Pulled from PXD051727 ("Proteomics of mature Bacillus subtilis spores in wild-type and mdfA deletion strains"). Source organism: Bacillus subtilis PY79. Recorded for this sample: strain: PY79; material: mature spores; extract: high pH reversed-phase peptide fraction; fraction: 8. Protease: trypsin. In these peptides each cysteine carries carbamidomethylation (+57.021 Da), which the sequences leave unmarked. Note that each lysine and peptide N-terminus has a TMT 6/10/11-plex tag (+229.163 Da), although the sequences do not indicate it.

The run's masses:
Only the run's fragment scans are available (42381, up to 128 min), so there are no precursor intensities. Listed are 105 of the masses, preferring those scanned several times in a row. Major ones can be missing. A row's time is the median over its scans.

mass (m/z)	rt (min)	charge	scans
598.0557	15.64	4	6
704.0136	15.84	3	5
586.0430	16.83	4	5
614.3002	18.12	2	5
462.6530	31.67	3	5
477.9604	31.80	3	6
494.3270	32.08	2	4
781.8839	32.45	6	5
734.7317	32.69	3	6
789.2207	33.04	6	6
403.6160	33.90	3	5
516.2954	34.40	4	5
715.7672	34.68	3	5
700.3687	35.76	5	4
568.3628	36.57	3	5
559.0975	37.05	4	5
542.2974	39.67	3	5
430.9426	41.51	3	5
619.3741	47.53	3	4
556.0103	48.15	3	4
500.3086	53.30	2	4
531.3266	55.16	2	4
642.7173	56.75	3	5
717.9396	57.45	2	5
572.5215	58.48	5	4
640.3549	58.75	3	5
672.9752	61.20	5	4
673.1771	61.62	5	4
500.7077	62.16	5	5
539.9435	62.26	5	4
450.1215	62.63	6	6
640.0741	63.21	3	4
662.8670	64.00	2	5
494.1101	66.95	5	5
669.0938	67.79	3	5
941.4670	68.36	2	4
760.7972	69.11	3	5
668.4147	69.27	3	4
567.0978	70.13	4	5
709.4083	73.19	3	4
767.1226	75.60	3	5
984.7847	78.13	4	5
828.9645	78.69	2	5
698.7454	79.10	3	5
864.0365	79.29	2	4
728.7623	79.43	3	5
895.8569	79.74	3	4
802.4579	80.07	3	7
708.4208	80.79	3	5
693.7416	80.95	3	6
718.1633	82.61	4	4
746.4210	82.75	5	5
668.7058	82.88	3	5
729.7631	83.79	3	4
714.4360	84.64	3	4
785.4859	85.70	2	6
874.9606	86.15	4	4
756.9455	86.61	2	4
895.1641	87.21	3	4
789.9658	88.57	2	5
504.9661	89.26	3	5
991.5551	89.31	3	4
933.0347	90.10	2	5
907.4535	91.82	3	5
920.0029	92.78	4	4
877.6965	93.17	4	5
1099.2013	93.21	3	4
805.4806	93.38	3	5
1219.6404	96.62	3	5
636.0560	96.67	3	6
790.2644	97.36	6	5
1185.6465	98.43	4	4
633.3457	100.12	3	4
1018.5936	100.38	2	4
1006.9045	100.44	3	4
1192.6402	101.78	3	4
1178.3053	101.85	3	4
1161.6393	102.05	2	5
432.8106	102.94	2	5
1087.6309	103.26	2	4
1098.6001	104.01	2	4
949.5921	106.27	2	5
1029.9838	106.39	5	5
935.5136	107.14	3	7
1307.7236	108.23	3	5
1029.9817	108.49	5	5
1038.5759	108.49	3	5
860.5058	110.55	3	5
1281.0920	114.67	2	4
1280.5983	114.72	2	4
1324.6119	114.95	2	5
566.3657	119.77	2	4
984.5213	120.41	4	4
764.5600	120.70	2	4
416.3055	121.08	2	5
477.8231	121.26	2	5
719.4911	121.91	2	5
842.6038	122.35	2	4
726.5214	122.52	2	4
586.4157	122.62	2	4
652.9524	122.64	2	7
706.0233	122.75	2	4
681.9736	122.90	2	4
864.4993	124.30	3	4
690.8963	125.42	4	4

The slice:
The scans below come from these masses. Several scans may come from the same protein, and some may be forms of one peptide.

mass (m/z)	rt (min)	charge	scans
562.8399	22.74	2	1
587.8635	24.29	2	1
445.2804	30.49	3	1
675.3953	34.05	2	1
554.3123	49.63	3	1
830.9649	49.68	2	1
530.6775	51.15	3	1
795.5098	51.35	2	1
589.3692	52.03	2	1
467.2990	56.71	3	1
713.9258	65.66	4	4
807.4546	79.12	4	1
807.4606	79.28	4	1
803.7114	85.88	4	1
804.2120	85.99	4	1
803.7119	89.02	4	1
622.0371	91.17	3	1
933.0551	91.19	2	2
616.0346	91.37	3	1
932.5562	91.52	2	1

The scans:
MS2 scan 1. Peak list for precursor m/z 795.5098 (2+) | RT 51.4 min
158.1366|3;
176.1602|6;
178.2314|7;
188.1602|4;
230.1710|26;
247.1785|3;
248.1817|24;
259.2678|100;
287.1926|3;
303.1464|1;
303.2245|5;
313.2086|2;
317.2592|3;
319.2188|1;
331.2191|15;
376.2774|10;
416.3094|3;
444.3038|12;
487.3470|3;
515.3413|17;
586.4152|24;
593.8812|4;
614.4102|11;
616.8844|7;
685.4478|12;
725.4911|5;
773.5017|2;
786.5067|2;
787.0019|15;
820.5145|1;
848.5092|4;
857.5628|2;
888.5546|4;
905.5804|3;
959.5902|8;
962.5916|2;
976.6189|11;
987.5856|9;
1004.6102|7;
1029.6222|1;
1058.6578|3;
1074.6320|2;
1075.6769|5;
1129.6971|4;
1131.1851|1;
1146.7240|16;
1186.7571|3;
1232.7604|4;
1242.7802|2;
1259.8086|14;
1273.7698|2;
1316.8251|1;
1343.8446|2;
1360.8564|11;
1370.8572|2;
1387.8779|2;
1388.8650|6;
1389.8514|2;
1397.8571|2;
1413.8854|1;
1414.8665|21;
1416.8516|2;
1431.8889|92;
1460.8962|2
Proposed peptides:
#1 TIAVAYRPIK - almost certain, 99%
Source protein: Calcium-transporting ATPase (yloB, O34431)
Annotation: 230.1710 (intact tag), 303.2245 (a1+), 331.2191 (b1+), 376.2774 (y1+), 416.3094 (a2+), 444.3038 (b2+), 487.3470 (a3+), 515.3413 (b3+), 586.4152 (y3+), 614.4102 (b4+), 685.4478 (b5+), 725.4911 (y4-NH3+), 786.5067 (parent-H2O++), 787.0019 (parent-NH3++), 820.5145 (a6+), 848.5092 (b6+), 888.5546 (y5-NH3+), 905.5804 (y5+), 959.5902 (y6-NH3+), 976.6189 (y6+), 987.5856 (b7-NH3+), 1004.6102 (b7+), 1058.6578 (y7-NH3+), 1075.6769 (y7+), 1129.6971 (y8-NH3+), 1146.7240 (y8+), 1242.7802 (y9-NH3+), 1259.8086 (y9+)

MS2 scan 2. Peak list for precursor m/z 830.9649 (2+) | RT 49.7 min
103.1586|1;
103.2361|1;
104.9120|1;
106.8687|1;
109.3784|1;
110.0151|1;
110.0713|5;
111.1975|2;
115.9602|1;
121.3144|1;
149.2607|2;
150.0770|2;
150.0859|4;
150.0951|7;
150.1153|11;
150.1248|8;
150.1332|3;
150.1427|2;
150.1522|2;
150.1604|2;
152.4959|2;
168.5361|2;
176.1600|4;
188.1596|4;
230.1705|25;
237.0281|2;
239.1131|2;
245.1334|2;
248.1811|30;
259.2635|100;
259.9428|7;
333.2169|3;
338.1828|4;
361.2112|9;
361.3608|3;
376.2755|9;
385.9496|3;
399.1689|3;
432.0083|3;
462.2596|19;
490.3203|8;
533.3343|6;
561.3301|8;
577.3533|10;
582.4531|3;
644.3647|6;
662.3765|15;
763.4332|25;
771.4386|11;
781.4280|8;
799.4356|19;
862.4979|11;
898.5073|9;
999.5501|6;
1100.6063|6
Proposed peptides:
#1 MTVTHVWSGGK - almost certain, 99%
Source protein: Calcium-transporting ATPase (yloB, O34431)
Annotation: 110.0713 (immonium H), 230.1705 (intact tag), 239.1131 (internal-TH), 333.2169 (a1+), 338.1828 (internal-VTH), 361.2112 (b1+), 376.2755 (y1+), 462.2596 (b2+), 490.3203 (y3+), 533.3343 (a3+), 561.3301 (b3+), 577.3533 (y4+), 644.3647 (b4-H2O+), 662.3765 (b4+), 763.4332 (y5+), 771.4386 (a5+), 781.4280 (b5-H2O+), 799.4356 (b5+), 862.4979 (y6+), 898.5073 (b6+), 999.5501 (y7+), 1100.6063 (y8+)

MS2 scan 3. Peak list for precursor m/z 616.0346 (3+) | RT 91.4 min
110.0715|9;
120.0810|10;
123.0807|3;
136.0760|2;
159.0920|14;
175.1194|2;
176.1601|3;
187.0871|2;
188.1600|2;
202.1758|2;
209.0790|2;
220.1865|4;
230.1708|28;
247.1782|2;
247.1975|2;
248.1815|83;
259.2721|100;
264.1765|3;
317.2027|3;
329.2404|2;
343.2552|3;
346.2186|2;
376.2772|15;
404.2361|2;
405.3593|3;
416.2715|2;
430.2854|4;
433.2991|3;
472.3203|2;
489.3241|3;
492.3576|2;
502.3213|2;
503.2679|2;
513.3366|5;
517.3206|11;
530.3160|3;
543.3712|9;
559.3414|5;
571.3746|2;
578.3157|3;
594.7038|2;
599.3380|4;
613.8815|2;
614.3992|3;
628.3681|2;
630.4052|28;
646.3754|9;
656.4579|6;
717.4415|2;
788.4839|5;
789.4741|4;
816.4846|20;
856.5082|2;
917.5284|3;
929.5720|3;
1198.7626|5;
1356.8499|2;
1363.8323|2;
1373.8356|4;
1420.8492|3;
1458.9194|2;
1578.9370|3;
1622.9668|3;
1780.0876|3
Proposed peptides:
#1 SSILWLTGLSGS[Dehydrated]GK - highly likely, 85%
#2 something else - less likely, 15%
Source protein: Probable adenylyl-sulfate kinase (cysC, O34577)
Annotation: 159.0920 (immonium W), 230.1708 (intact tag), 317.2027 (b1+), 376.2772 (y1+), 404.2361 (b2+), 416.2715 (y2-NH3+), 433.2991 (y2+), 489.3241 (a3+), 502.3213 (y3+), 517.3206 (b3+), 559.3414 (y4+), 628.3681 (y5-H2O+), 630.4052 (b4+), 646.3754 (y5+), 816.4846 (b5+), 917.5284 (y8+), 929.5720 (b6+)

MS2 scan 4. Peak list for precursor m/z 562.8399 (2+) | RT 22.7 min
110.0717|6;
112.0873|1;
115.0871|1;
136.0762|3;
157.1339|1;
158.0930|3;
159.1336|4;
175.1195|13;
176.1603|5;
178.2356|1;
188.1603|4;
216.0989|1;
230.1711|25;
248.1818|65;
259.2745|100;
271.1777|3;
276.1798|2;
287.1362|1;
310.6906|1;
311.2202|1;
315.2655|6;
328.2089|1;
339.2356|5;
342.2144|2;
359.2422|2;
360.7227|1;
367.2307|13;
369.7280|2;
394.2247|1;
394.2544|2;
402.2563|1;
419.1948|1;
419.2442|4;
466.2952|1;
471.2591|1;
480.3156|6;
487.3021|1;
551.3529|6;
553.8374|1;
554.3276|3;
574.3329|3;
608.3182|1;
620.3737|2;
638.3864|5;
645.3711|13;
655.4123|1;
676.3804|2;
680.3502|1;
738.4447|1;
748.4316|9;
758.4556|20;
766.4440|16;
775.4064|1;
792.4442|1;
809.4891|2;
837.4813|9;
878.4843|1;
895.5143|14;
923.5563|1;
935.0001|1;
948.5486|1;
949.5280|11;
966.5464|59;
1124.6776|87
Proposed peptides:
#1 HLASQALR - almost certain, 99%
Source protein: Calcium-transporting ATPase (yloB, O34431)
Annotation: 110.0717 (immonium H), 112.0873 (immonium R-NH3), 158.0930 (y1-NH3+), 175.1195 (y1+), 230.1711 (intact tag), 271.1777 (y2-NH3+), 287.1362 (internal-ASQ), 310.6906 (b4-H2O++), 339.2356 (a1+), 342.2144 (y3-NH3+), 359.2422 (y3+), 367.2307 (b1+), 419.2442 (b6++), 480.3156 (b2+), 487.3021 (y4+), 551.3529 (b3+), 553.8374 (parent-H2O++), 554.3276 (parent-NH3++), 574.3329 (y5+), 620.3737 (b4-H2O+), 638.3864 (b4+), 645.3711 (y6+), 738.4447 (a5+), 748.4316 (b5-H2O+), 758.4556 (y7+), 766.4440 (b5+), 809.4891 (a6+), 837.4813 (b6+), 1124.6776 (parent+)

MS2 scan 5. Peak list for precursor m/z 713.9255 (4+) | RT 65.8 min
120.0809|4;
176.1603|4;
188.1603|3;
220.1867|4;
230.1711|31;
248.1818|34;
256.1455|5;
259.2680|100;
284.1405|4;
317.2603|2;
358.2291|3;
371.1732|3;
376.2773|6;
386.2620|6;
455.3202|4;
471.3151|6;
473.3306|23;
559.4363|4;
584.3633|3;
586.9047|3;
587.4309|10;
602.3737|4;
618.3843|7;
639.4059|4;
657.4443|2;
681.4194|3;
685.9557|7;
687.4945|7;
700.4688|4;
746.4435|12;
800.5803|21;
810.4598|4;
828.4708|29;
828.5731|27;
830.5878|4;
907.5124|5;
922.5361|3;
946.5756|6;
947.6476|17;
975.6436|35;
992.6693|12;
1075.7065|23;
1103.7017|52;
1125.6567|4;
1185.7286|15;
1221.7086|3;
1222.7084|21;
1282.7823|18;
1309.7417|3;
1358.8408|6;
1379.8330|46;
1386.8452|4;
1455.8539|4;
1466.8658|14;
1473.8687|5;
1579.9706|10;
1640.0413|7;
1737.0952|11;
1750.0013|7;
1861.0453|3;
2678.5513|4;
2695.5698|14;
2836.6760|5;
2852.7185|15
Proposed peptides:
#1 QLFQPWSPPKPEEPKK - more likely than not, 70%
#2 QLFQPWSPPKPEEKPK - less likely, 20%
Source protein: SpoIVD-associated factor A (safA, O32062), if the peptide is right
Annotation under the best match: 120.0809 (immonium F), 230.1711 (intact tag), 358.2291 (b1+), 376.2773 (y1+), 471.3151 (b2+), 584.3633 (y6-H2O++), 618.3843 (b3+), 746.4435 (b4+), 830.5878 (y3+), 1185.7286 (y6+), 1640.0413 (y8+), 1737.0952 (y9+)

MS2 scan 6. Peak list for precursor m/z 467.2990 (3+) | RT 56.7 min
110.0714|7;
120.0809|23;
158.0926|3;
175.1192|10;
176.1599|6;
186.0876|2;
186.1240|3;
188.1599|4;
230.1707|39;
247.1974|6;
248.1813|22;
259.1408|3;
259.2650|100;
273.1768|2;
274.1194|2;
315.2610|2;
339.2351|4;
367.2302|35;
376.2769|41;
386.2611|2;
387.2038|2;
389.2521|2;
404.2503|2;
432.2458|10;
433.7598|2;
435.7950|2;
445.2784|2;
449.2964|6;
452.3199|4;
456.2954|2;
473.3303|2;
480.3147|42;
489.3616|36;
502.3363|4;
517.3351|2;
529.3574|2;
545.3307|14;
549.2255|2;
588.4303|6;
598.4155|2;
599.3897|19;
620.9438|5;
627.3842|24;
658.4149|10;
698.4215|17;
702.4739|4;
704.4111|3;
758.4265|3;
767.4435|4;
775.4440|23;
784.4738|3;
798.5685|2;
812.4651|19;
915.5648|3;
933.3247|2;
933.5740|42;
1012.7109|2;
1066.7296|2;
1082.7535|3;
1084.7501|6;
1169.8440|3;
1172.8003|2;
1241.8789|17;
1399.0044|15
Proposed peptides:
#1 HLFANVIK - almost certain, 99%
Source protein: Uncharacterized protein YjoA (yjoA, O34334)
Annotation: 110.0714 (immonium H), 120.0809 (immonium F), 158.0926 (internal-AN-CO), 186.0876 (internal-AN), 230.1707 (intact tag), 339.2351 (a1+), 367.2302 (b1+), 376.2769 (y1+), 452.3199 (a2+), 480.3147 (b2+), 489.3616 (y2+), 517.3351 (y7++), 588.4303 (y3+), 599.3897 (a3+), 627.3842 (b3+), 698.4215 (b4+), 702.4739 (y4+), 784.4738 (a5+), 812.4651 (b5+)

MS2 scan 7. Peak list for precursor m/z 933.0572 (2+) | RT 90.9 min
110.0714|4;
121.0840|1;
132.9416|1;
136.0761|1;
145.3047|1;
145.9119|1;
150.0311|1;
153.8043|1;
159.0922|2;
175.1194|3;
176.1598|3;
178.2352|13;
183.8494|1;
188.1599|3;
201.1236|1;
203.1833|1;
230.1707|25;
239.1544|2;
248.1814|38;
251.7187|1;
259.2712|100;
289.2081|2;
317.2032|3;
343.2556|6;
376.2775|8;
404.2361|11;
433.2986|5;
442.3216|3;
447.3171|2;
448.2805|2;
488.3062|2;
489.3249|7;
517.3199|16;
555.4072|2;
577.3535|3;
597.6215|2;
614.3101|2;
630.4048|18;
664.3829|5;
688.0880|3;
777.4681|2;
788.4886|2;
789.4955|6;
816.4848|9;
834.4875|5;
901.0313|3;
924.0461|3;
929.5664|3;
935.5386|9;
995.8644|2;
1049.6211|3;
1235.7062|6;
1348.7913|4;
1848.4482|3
Proposed peptides:
#1 SSILWLTGLSGSGK via the M+1 peak - almost certain, 99%
Source protein: Probable adenylyl-sulfate kinase (cysC, O34577)
Annotation: 159.0922 (immonium W), 230.1707 (intact tag), 289.2081 (a1+), 317.2032 (b1+), 376.2775 (y1+), 404.2361 (b2+), 433.2986 (y2+), 489.3249 (a3+), 517.3199 (b3+), 577.3535 (y4+), 630.4048 (b4+), 664.3829 (y5+), 777.4681 (y6+), 788.4886 (a5+), 789.4955 (a5+ M+1), 816.4848 (b5+), 834.4875 (y7+), 924.0461 (parent-NH3++), 929.5664 (b6+), 935.5386 (y8+)

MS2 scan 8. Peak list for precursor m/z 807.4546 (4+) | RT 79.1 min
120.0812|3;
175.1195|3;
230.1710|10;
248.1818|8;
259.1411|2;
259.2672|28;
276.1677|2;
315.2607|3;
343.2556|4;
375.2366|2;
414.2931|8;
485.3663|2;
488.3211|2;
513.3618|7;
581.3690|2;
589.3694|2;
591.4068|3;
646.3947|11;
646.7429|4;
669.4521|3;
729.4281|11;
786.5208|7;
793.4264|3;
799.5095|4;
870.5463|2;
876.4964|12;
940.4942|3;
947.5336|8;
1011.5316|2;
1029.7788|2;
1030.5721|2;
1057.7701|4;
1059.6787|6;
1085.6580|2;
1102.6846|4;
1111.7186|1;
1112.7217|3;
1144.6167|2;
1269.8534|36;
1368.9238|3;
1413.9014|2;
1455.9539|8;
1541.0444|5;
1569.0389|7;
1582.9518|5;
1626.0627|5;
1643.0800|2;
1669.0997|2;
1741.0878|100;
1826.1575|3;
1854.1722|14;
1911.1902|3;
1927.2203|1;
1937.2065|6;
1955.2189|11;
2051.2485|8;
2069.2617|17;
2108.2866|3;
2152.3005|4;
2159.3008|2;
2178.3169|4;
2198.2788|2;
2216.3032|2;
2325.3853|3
Proposed peptides:
#1 LKKPDVSLGDITNM[Oxidation]AFM[Oxidation]GTIVTR - highly likely, 90%
Source protein: Calcium-transporting ATPase (yloB, O34431)
Annotation: 120.0812 (immonium F), 175.1195 (y1+), 230.1710 (intact tag), 259.1411 (y2-NH3+), 276.1677 (y2+), 315.2607 (a1+), 343.2556 (b1+), 375.2366 (y3+), 488.3211 (y4+), 589.3694 (y5+), 646.3947 (y6+), 729.4281 (y7-CH4SO+), 793.4264 (y7+), 876.4964 (y8-CH4SO+), 940.4942 (y8+), 947.5336 (y9-CH4SO+), 1011.5316 (y9+), 1029.7788 (a3+), 1057.7701 (b3+), 1269.8534 (b5+), 1368.9238 (b6+), 1455.9539 (b7+), 1541.0444 (a8+), 1569.0389 (b8+), 1626.0627 (b9+), 1741.0878 (b10+), 1854.1722 (b11+), 1927.2203 (a12+), 1937.2065 (b12-H2O+), 1955.2189 (b12+), 2051.2485 (b13-H2O+), 2069.2617 (b13+), 2152.3005 (b14-CH4SO+), 2198.2788 (b14-H2O+), 2216.3032 (b14+)

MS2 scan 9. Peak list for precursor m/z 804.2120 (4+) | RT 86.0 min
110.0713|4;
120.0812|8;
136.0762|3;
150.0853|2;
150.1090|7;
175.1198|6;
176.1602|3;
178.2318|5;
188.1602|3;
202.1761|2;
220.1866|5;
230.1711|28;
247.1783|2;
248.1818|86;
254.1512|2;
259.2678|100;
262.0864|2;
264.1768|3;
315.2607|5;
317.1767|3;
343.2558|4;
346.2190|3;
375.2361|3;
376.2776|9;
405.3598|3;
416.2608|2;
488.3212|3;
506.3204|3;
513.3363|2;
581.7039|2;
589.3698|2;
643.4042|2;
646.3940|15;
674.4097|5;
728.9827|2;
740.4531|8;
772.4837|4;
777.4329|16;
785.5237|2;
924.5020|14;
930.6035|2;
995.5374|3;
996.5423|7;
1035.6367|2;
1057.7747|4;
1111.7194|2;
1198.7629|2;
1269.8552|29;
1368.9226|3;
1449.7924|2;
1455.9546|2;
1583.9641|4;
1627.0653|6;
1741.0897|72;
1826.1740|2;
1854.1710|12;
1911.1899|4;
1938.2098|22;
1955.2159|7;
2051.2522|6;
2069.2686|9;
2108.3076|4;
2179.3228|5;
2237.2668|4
Proposed peptides:
#1 LKKPDVSLGDITNM[Oxidation]AFMGTIVTR via the M+3 peak - highly likely, 95%
Source protein: Calcium-transporting ATPase (yloB, O34431)
Annotation: 120.0812 (immonium F), 175.1198 (y1+), 230.1711 (intact tag), 262.0864 (internal-NM[Oxidation]), 315.2607 (a1+), 343.2558 (b1+), 375.2361 (y3+), 488.3212 (y4+), 589.3698 (y5+), 646.3940 (y6+), 777.4329 (y7+), 924.5020 (y8+), 995.5374 (y9+), 996.5423 (y9+ M+1), 1057.7747 (b3+), 1269.8552 (b5+), 1368.9226 (b6+), 1455.9546 (b7+), 1741.0897 (b10+), 1826.1740 (a11+), 1854.1710 (b11+), 1938.2098 (b12-NH3+), 1955.2159 (b12+), 2051.2522 (b13-H2O+), 2069.2686 (b13+)

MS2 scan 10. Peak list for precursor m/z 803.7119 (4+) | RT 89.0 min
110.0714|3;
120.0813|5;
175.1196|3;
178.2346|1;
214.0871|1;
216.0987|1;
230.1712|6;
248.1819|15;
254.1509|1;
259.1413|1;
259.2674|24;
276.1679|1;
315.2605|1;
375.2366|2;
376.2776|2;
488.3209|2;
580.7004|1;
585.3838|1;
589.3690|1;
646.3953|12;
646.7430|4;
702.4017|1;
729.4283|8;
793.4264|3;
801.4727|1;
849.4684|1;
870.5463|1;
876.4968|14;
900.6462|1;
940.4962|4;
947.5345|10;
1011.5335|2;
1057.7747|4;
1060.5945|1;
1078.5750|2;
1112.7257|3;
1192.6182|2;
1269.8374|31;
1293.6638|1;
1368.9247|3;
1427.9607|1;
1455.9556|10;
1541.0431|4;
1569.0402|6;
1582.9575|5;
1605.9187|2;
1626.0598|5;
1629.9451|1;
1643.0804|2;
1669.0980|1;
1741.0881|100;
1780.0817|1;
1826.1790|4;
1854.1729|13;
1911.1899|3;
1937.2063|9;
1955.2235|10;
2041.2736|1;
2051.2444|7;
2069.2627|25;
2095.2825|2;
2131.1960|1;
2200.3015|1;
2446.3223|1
Proposed peptides:
#1 LKKPDVSLGDITNMAFM[Oxidation]GTIVTR via the M+1 peak - almost certain, 99%
Source protein: Calcium-transporting ATPase (yloB, O34431)
Annotation: 120.0813 (immonium F), 175.1196 (y1+), 216.0987 (internal-TN), 230.1712 (intact tag), 259.1413 (y2-NH3+), 276.1679 (y2+), 315.2605 (a1+), 375.2366 (y3+), 488.3209 (y4+), 589.3690 (y5+), 646.3953 (y6+), 729.4283 (y7-CH4SO+), 793.4264 (y7+), 876.4968 (y8-CH4SO+), 940.4962 (y8+), 947.5345 (y9-CH4SO+), 1011.5335 (y9+), 1057.7747 (b3+), 1078.5750 (y10-CH4SO+), 1192.6182 (y11-CH4SO+), 1293.6638 (y12-CH4SO+), 1368.9247 (b6+), 1427.9607 (a7+), 1455.9556 (b7+), 1541.0431 (a8+), 1569.0402 (b8+), 1605.9187 (parent++), 1626.0598 (b9+), 1741.0881 (b10+), 1826.1790 (a11+), 1854.1729 (b11+), 1937.2063 (b12-H2O+), 1955.2235 (b12+), 2041.2736 (a13+), 2051.2444 (b13-H2O+), 2069.2627 (b13+), 2200.3015 (b14+)

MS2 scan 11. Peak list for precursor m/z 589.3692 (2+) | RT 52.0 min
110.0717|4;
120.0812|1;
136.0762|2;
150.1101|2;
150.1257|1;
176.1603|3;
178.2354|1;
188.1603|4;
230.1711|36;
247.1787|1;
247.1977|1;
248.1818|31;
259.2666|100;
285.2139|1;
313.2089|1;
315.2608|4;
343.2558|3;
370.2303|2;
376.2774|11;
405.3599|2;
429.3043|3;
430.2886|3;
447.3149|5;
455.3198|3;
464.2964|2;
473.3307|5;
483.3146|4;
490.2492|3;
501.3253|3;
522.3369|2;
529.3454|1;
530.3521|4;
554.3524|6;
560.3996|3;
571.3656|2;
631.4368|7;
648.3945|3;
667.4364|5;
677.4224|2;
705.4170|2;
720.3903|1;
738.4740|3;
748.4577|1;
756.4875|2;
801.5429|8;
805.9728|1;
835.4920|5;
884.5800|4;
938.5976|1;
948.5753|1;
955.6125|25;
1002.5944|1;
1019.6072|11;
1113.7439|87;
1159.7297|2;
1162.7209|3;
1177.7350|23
Proposed peptides:
#1 ISAFGPK - highly likely, 90%
Source protein: Petrobactin-binding protein YclQ (yclQ, P94421)
Annotation: 120.0812 (immonium F), 230.1711 (intact tag), 315.2608 (a1+), 343.2558 (b1+), 376.2774 (y1+), 430.2886 (b2+), 455.3198 (y2-H2O+), 473.3307 (y2+), 483.3146 (b3-H2O+), 501.3253 (b3+), 530.3521 (y3+), 648.3945 (b4+), 677.4224 (y4+), 705.4170 (b5+), 748.4577 (y5+), 835.4920 (y6+), 1177.7350 (parent+)

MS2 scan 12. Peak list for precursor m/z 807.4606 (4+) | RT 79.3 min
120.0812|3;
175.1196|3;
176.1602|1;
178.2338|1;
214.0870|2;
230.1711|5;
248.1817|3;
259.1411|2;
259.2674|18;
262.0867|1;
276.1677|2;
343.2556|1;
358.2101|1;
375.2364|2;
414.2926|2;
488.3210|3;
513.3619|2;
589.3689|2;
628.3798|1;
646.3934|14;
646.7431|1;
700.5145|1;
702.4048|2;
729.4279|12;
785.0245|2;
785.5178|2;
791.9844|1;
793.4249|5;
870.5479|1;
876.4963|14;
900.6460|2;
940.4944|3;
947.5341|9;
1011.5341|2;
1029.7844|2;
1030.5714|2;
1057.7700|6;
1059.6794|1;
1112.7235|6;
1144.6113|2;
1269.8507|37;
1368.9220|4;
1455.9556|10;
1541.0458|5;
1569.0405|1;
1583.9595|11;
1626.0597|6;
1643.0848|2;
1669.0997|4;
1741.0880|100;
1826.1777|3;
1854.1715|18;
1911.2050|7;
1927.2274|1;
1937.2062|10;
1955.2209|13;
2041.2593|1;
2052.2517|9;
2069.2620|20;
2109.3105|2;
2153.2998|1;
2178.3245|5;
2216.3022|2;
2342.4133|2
The same precursor as scan 8 and at about the same time. Recurring here: scan 8's y2+, y3+, y4+, y5+, y6+, y7+, y8+ and y9+.
Proposed peptides:
#1 LKKPDVSLGDITNM[Oxidation]AFM[Oxidation]GTIVTR - almost certain, 99%
Source protein: Calcium-transporting ATPase (yloB, O34431)
Annotation: 120.0812 (immonium F), 175.1196 (y1+), 230.1711 (intact tag), 259.1411 (y2-NH3+), 262.0867 (internal-NM[Oxidation]), 276.1677 (y2+), 343.2556 (b1+), 358.2101 (y3-NH3+), 375.2364 (y3+), 488.3210 (y4+), 589.3689 (y5+), 628.3798 (y6-H2O+), 646.3934 (y6+), 700.5145 (b2+), 729.4279 (y7-CH4SO+), 785.0245 (b8++), 793.4249 (y7+), 876.4963 (y8-CH4SO+), 940.4944 (y8+), 947.5341 (y9-CH4SO+), 1011.5341 (y9+), 1029.7844 (a3+), 1057.7700 (b3+), 1269.8507 (b5+), 1368.9220 (b6+), 1455.9556 (b7+), 1541.0458 (a8+), 1569.0405 (b8+), 1626.0597 (b9+), 1741.0880 (b10+), 1826.1777 (a11+), 1854.1715 (b11+), 1927.2274 (a12+), 1937.2062 (b12-H2O+), 1955.2209 (b12+), 2041.2593 (a13+), 2052.2517 (b13-NH3+), 2069.2620 (b13+), 2216.3022 (b14+)

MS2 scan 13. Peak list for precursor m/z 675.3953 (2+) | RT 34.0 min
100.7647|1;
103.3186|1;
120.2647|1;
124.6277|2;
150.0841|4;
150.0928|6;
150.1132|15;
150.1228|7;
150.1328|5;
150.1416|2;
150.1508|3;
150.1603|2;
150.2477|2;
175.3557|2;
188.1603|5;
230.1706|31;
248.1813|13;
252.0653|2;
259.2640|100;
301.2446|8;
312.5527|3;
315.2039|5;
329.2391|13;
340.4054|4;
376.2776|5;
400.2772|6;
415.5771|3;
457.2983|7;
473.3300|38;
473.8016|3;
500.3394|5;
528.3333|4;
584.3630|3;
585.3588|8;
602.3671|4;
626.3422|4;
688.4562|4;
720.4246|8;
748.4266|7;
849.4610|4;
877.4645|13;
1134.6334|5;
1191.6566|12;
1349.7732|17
Proposed peptides:
#1 VAGAGYEPK - almost certain, 99%
Source protein: Calcium-transporting ATPase (yloB, O34431)
Annotation: 230.1706 (intact tag), 301.2446 (a1+), 329.2391 (b1+), 376.2776 (y1+), 400.2772 (b2+), 457.2983 (b3+), 473.3300 (y2+), 500.3394 (a4+), 528.3333 (b4+), 584.3630 (y3-H2O+), 585.3588 (b5+), 602.3671 (y3+), 720.4246 (a6+), 748.4266 (b6+), 877.4645 (b7+)

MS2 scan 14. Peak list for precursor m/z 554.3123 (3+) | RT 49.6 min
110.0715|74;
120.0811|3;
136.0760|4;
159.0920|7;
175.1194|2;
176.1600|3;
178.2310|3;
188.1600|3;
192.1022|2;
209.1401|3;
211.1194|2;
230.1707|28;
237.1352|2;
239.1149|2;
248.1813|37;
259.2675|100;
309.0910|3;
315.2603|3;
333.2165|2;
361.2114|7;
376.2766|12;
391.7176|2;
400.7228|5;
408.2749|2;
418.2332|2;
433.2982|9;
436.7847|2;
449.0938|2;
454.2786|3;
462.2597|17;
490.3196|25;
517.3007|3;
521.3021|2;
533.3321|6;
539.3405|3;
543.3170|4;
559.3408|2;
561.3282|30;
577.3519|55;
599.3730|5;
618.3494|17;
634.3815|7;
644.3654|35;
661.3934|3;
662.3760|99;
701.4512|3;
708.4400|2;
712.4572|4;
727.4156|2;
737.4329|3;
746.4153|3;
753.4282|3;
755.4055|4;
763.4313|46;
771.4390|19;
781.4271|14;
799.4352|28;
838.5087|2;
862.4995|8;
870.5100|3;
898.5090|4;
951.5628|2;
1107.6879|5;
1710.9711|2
Same neutral mass as scan 2, in a different charge state and at about the same time. Recurring here: scan 2's b4+, b5+, b6+, y1+, y3+, y4+, y5+ and y6+.
Proposed peptides:
#1 MTVTHVWSGGK - almost certain, 99%
Source protein: Calcium-transporting ATPase (yloB, O34431)
Annotation: 110.0715 (immonium H), 159.0920 (immonium W), 209.1401 (internal-HV-CO), 211.1194 (internal-TH-CO), 230.1707 (intact tag), 237.1352 (internal-HV), 239.1149 (internal-TH), 333.2165 (a1+), 361.2114 (b1+), 376.2766 (y1+), 433.2982 (y2+), 462.2597 (b2+), 490.3196 (y3+), 533.3321 (a3+), 543.3170 (b3-H2O+), 559.3408 (y4-H2O+), 561.3282 (b3+), 577.3519 (y4+), 634.3815 (a4+), 644.3654 (b4-H2O+), 662.3760 (b4+), 763.4313 (y5+), 771.4390 (a5+), 781.4271 (b5-H2O+), 799.4352 (b5+), 862.4995 (y6+), 870.5100 (a6+), 898.5090 (b6+)

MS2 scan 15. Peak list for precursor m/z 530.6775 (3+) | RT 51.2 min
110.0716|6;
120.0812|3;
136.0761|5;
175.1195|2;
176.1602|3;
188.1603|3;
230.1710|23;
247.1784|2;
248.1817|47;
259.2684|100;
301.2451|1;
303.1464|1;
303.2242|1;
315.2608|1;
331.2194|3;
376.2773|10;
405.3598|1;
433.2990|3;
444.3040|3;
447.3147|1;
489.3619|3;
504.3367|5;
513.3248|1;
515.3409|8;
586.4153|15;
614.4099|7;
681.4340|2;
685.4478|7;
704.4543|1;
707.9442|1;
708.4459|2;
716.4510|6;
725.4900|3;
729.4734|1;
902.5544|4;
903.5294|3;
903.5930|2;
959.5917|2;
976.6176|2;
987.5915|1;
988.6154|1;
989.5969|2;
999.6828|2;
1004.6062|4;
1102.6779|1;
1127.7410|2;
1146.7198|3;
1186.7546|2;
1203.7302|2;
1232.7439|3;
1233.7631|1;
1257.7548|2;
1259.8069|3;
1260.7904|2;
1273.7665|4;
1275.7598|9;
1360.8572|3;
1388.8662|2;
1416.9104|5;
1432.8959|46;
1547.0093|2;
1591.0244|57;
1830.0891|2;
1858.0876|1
Same neutral mass as scan 1, in a different charge state and at about the same time. Shared peaks include that scan's b4+, b5+, b7+, y1+, y3+, y6+, y8+ and y9+.
Proposed peptides:
#1 TIAVAYRPIK - almost certain, 99%
Source protein: Calcium-transporting ATPase (yloB, O34431)
Annotation: 136.0761 (immonium Y), 230.1710 (intact tag), 303.2242 (a1+), 331.2194 (b1+), 376.2773 (y1+), 444.3040 (b2+), 489.3619 (y2+), 515.3409 (b3+), 586.4153 (y3+), 614.4099 (b4+), 685.4478 (b5+), 725.4900 (y4-NH3+), 959.5917 (y6-NH3+), 976.6176 (y6+), 987.5915 (b7-NH3+), 1004.6062 (b7+), 1146.7198 (y8+), 1259.8069 (y9+)

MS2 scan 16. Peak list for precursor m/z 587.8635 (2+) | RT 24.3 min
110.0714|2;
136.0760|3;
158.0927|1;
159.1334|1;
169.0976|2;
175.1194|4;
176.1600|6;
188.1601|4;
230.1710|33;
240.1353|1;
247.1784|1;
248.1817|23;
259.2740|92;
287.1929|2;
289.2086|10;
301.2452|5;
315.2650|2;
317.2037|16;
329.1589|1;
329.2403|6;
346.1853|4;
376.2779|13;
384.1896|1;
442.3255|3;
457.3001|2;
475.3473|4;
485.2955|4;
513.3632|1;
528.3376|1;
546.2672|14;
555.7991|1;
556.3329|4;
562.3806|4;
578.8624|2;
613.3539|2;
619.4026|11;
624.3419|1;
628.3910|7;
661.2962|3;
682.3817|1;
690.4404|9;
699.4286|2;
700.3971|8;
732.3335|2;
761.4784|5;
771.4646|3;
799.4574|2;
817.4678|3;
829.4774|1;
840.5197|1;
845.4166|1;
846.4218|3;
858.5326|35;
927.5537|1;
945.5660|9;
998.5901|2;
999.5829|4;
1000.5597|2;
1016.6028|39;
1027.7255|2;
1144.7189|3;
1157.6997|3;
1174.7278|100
Proposed peptides:
#1 SPAAGSVK - almost certain, 99%
Source protein: SpoIVD-associated factor A (safA, O32062)
Annotation: 230.1710 (intact tag), 240.1353 (internal-PAA), 289.2086 (a1+), 317.2037 (b1+), 376.2779 (y1+), 384.1896 (internal-PAAGS), 457.3001 (a3+), 475.3473 (y2+), 485.2955 (b3+), 528.3376 (a4+), 556.3329 (b4+), 562.3806 (y3+), 578.8624 (parent-H2O++), 613.3539 (b5+), 619.4026 (y4+), 682.3817 (b6-H2O+), 690.4404 (y5+), 761.4784 (y6+), 771.4646 (a7+), 799.4574 (b7+), 840.5197 (y7-H2O+), 858.5326 (y7+), 1174.7278 (parent+)

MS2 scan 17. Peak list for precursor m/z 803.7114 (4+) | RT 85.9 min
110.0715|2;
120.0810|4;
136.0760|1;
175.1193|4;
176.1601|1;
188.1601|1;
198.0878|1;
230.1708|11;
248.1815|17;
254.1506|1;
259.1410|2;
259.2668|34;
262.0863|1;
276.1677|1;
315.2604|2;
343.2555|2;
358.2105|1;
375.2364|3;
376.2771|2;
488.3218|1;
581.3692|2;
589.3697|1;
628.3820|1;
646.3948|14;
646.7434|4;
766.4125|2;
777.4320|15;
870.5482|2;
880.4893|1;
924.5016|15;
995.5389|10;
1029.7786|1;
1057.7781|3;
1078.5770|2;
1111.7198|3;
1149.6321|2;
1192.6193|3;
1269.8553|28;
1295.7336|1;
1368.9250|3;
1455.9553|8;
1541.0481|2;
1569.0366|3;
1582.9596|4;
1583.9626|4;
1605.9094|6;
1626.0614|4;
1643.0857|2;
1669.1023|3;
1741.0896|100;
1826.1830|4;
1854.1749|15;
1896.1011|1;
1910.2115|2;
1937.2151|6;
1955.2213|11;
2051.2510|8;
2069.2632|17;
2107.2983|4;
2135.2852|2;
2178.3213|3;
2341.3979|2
Proposed peptides:
#1 LKKPDVSLGDITNM[Oxidation]AFMGTIVTR via the M+1 peak - almost certain, 98%
Source protein: Calcium-transporting ATPase (yloB, O34431)
Annotation: 120.0810 (immonium F), 175.1193 (y1+), 230.1708 (intact tag), 259.1410 (y2-NH3+), 262.0863 (internal-NM[Oxidation]), 276.1677 (y2+), 315.2604 (a1+), 343.2555 (b1+), 358.2105 (y3-NH3+), 375.2364 (y3+), 488.3218 (y4+), 589.3697 (y5+), 628.3820 (y6-H2O+), 646.3948 (y6+), 777.4320 (y7+), 924.5016 (y8+), 995.5389 (y9+), 1029.7786 (a3+), 1057.7781 (b3+), 1078.5770 (y10-CH4SO+), 1192.6193 (y11-CH4SO+), 1269.8553 (b5+), 1368.9250 (b6+), 1455.9553 (b7+), 1541.0481 (a8+), 1569.0366 (b8+), 1626.0614 (b9+), 1741.0896 (b10+), 1826.1830 (a11+), 1854.1749 (b11+), 1937.2151 (b12-H2O+), 1955.2213 (b12+), 2051.2510 (b13-H2O+), 2069.2632 (b13+)

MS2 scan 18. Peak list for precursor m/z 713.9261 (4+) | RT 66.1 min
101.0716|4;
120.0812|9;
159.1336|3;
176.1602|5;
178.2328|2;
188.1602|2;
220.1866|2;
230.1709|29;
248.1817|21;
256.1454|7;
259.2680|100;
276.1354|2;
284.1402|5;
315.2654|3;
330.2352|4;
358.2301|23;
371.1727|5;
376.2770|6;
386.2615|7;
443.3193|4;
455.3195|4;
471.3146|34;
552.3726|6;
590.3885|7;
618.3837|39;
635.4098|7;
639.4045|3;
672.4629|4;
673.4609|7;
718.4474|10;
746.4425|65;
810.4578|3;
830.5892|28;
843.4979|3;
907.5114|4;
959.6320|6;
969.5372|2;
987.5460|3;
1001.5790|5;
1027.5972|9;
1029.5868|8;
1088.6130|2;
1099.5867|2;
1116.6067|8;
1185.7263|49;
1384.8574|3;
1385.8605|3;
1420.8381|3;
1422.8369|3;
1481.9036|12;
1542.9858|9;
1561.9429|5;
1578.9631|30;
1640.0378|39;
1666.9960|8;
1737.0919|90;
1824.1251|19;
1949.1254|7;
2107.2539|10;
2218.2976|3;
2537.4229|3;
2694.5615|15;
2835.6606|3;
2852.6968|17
Proposed peptides:
#1 QLFQPWSPPKPEEPKK - almost certain, 99%
Source protein: SpoIVD-associated factor A (safA, O32062)
Annotation: 101.0716 (immonium Q), 120.0812 (immonium F), 230.1709 (intact tag), 256.1454 (internal-PW-CO), 276.1354 (internal-FQ), 284.1402 (internal-PW), 330.2352 (a1+), 358.2301 (b1+), 371.1727 (internal-PWS), 376.2770 (y1+), 443.3193 (a2+), 455.3195 (internal-PK), 471.3146 (b2+), 552.3726 (internal-PPK), 590.3885 (a3+), 618.3837 (b3+), 639.4045 (internal-SPPK), 718.4474 (a4+), 746.4425 (b4+), 810.4578 (internal-PKPEE), 830.5892 (y3+), 843.4979 (b5+), 907.5114 (internal-PPKPEE), 959.6320 (y4+), 1088.6130 (a7+), 1099.5867 (b7-NH3+), 1116.6067 (b7+), 1185.7263 (y6+), 1542.9858 (y7+), 1640.0378 (y8+), 1737.0919 (y9+), 1824.1251 (y10+), 2107.2539 (y12+), 2218.2976 (y13-NH3+), 2852.6968 (parent+)

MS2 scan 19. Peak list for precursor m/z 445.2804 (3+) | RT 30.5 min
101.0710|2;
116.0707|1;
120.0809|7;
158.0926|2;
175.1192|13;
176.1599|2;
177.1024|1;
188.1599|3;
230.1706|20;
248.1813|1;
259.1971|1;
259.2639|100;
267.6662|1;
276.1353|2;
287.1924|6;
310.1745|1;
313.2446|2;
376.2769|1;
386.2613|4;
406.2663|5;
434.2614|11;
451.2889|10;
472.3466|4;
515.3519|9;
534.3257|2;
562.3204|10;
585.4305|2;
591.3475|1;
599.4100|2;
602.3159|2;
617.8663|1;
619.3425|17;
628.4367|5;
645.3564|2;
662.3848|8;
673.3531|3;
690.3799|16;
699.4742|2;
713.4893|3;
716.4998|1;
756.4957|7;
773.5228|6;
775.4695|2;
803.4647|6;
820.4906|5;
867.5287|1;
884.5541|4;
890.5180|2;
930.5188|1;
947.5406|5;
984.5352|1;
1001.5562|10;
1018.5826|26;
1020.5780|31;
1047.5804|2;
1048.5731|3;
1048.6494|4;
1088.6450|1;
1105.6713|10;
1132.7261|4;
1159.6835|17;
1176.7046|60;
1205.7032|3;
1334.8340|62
Proposed peptides: none found

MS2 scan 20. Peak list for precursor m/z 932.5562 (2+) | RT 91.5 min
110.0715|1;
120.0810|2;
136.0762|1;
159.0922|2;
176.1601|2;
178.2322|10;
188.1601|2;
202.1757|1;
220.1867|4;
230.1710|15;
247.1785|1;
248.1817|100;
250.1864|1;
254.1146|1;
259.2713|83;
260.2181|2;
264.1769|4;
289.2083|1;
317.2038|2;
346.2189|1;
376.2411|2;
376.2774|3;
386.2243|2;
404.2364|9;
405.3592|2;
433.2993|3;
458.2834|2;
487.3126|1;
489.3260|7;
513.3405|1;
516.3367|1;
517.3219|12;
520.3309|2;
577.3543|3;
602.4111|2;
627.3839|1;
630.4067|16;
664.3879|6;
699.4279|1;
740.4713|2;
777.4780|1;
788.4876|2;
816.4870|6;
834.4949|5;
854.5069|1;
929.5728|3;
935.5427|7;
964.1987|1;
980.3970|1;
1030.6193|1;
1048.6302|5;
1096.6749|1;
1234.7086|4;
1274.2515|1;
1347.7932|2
Compared with scan 3, the neutral mass is about 18.02 Da heavier. Shared peaks include scan 3's b1+, b2+, b3+, b4+, b5+, b6+, y1+ and y2+. Shifted by that mass: that scan's y3+ to 520.3309, y4+ to 577.3543, y5+ to 664.3879, y8+ to 935.5427.
Proposed peptides:
#1 SSILWLTGLSGSGK - highly likely, 90%
Source protein: Probable adenylyl-sulfate kinase (cysC, O34577)
Annotation: 159.0922 (immonium W), 230.1710 (intact tag), 289.2083 (a1+), 317.2038 (b1+), 376.2411 (a2+), 376.2774 (y1+), 386.2243 (b2-H2O+), 404.2364 (b2+), 433.2993 (y2+), 489.3260 (a3+), 517.3219 (b3+), 520.3309 (y3+), 577.3543 (y4+), 602.4111 (a4+), 630.4067 (b4+), 664.3879 (y5+), 777.4780 (y6+), 788.4876 (a5+), 816.4870 (b5+), 834.4949 (y7+), 929.5728 (b6+), 935.5427 (y8+), 1030.6193 (b7+), 1048.6302 (y9+), 1234.7086 (y10+), 1347.7932 (y11+)

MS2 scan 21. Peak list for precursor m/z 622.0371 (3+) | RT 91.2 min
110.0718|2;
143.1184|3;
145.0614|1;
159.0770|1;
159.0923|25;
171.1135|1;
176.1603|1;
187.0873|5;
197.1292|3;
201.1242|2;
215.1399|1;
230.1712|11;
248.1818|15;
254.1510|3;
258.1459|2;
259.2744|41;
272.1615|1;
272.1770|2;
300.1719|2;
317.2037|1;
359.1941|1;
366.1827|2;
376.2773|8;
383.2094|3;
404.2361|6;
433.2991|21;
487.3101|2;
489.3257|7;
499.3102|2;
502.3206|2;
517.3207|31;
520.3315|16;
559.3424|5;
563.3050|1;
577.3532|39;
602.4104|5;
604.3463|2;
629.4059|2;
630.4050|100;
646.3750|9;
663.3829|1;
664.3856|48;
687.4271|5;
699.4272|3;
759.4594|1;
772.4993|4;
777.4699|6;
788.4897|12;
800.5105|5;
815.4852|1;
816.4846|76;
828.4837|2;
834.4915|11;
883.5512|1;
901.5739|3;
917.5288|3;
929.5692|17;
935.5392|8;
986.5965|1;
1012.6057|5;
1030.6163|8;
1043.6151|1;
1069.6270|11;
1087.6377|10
Same neutral mass as scan 20, in a different charge state and at about the same time. Shared peaks include scan 20's y1+, y2+, y3+, y4+, y5+, y6+, y7+ and y8+.
Proposed peptides:
#1 SSILWLTGLSGSGK - almost certain, 99%
Source protein: Probable adenylyl-sulfate kinase (cysC, O34577)
Annotation: 143.1184 (internal-GL-CO), 145.0614 (internal-SG), 159.0770 (internal-TG), 159.0923 (immonium W), 171.1135 (internal-GL), 197.1292 (internal-LT-H2O), 201.1242 (internal-SI), 215.1399 (internal-LT), 230.1712 (intact tag), 254.1510 (internal-LTG-H2O), 258.1459 (internal-GLS), 272.1615 (internal-LTG), 272.1770 (internal-LW-CO), 300.1719 (internal-LW), 317.2037 (b1+), 359.1941 (internal-TGLS), 376.2773 (y1+), 404.2361 (b2+), 433.2991 (y2+), 489.3257 (a3+), 499.3102 (b3-H2O+), 502.3206 (y3-H2O+), 517.3207 (b3+), 520.3315 (y3+), 559.3424 (y4-H2O+), 577.3532 (y4+), 602.4104 (a4+), 630.4050 (b4+), 646.3750 (y5-H2O+), 664.3856 (y5+), 759.4594 (y6-H2O+), 777.4699 (y6+), 788.4897 (a5+), 816.4846 (b5+), 834.4915 (y7+), 901.5739 (a6+), 917.5288 (y8-H2O+), 929.5692 (b6+), 935.5392 (y8+), 1012.6057 (b7-H2O+), 1030.6163 (b7+), 1069.6270 (b8-H2O+), 1087.6377 (b8+)

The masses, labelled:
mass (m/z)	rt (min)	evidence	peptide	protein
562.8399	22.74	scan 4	HLASQALR	yloB
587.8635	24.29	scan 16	SPAAGSVK	safA
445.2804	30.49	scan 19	no label	-
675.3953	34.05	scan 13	VAGAGYEPK	yloB
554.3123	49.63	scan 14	MTVTHVWSGGK	yloB
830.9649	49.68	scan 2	MTVTHVWSGGK	yloB
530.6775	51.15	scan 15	TIAVAYRPIK	yloB
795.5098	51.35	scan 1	TIAVAYRPIK	yloB
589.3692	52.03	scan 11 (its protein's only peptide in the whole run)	ISAFGPK	yclQ (rests on one peptide)
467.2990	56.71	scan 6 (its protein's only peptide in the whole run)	HLFANVIK	yjoA (rests on one peptide)
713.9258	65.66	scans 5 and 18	QLFQPWSPPKPEEPKK	safA
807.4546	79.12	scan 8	LKKPDVSLGDITNM[Oxidation]AFM[Oxidation]GTIVTR	yloB
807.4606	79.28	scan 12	LKKPDVSLGDITNM[Oxidation]AFM[Oxidation]GTIVTR	yloB
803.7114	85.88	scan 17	LKKPDVSLGDITNM[Oxidation]AFMGTIVTR via the M+1 peak	yloB
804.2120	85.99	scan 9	LKKPDVSLGDITNM[Oxidation]AFMGTIVTR via the M+3 peak	yloB
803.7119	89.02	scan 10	LKKPDVSLGDITNMAFM[Oxidation]GTIVTR via the M+1 peak	yloB
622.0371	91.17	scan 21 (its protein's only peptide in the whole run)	SSILWLTGLSGSGK	cysC (rests on one peptide)
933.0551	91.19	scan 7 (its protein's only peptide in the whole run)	SSILWLTGLSGSGK via the M+1 peak	cysC (rests on one peptide)
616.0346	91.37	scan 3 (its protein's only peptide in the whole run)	SSILWLTGLSGS[Dehydrated]GK	cysC (rests on one peptide)
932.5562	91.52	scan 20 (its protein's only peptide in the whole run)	SSILWLTGLSGSGK	cysC (rests on one peptide)

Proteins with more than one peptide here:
- Scans 1, 2, 4, 8, 9, 10, 12, 13, 14, 15 and 17: 5 peptides of Calcium-transporting ATPase (yloB, O34431). These scans cover residues 179-201, 336-346, 350-358 and 494-511 of its 890 residues.
- Scans 16 and 18: 2 peptides of SpoIVD-associated factor A (safA, O32062). These scans cover residues 63-70 and 124-139 of its 387 residues. Scan 5 may belong here too.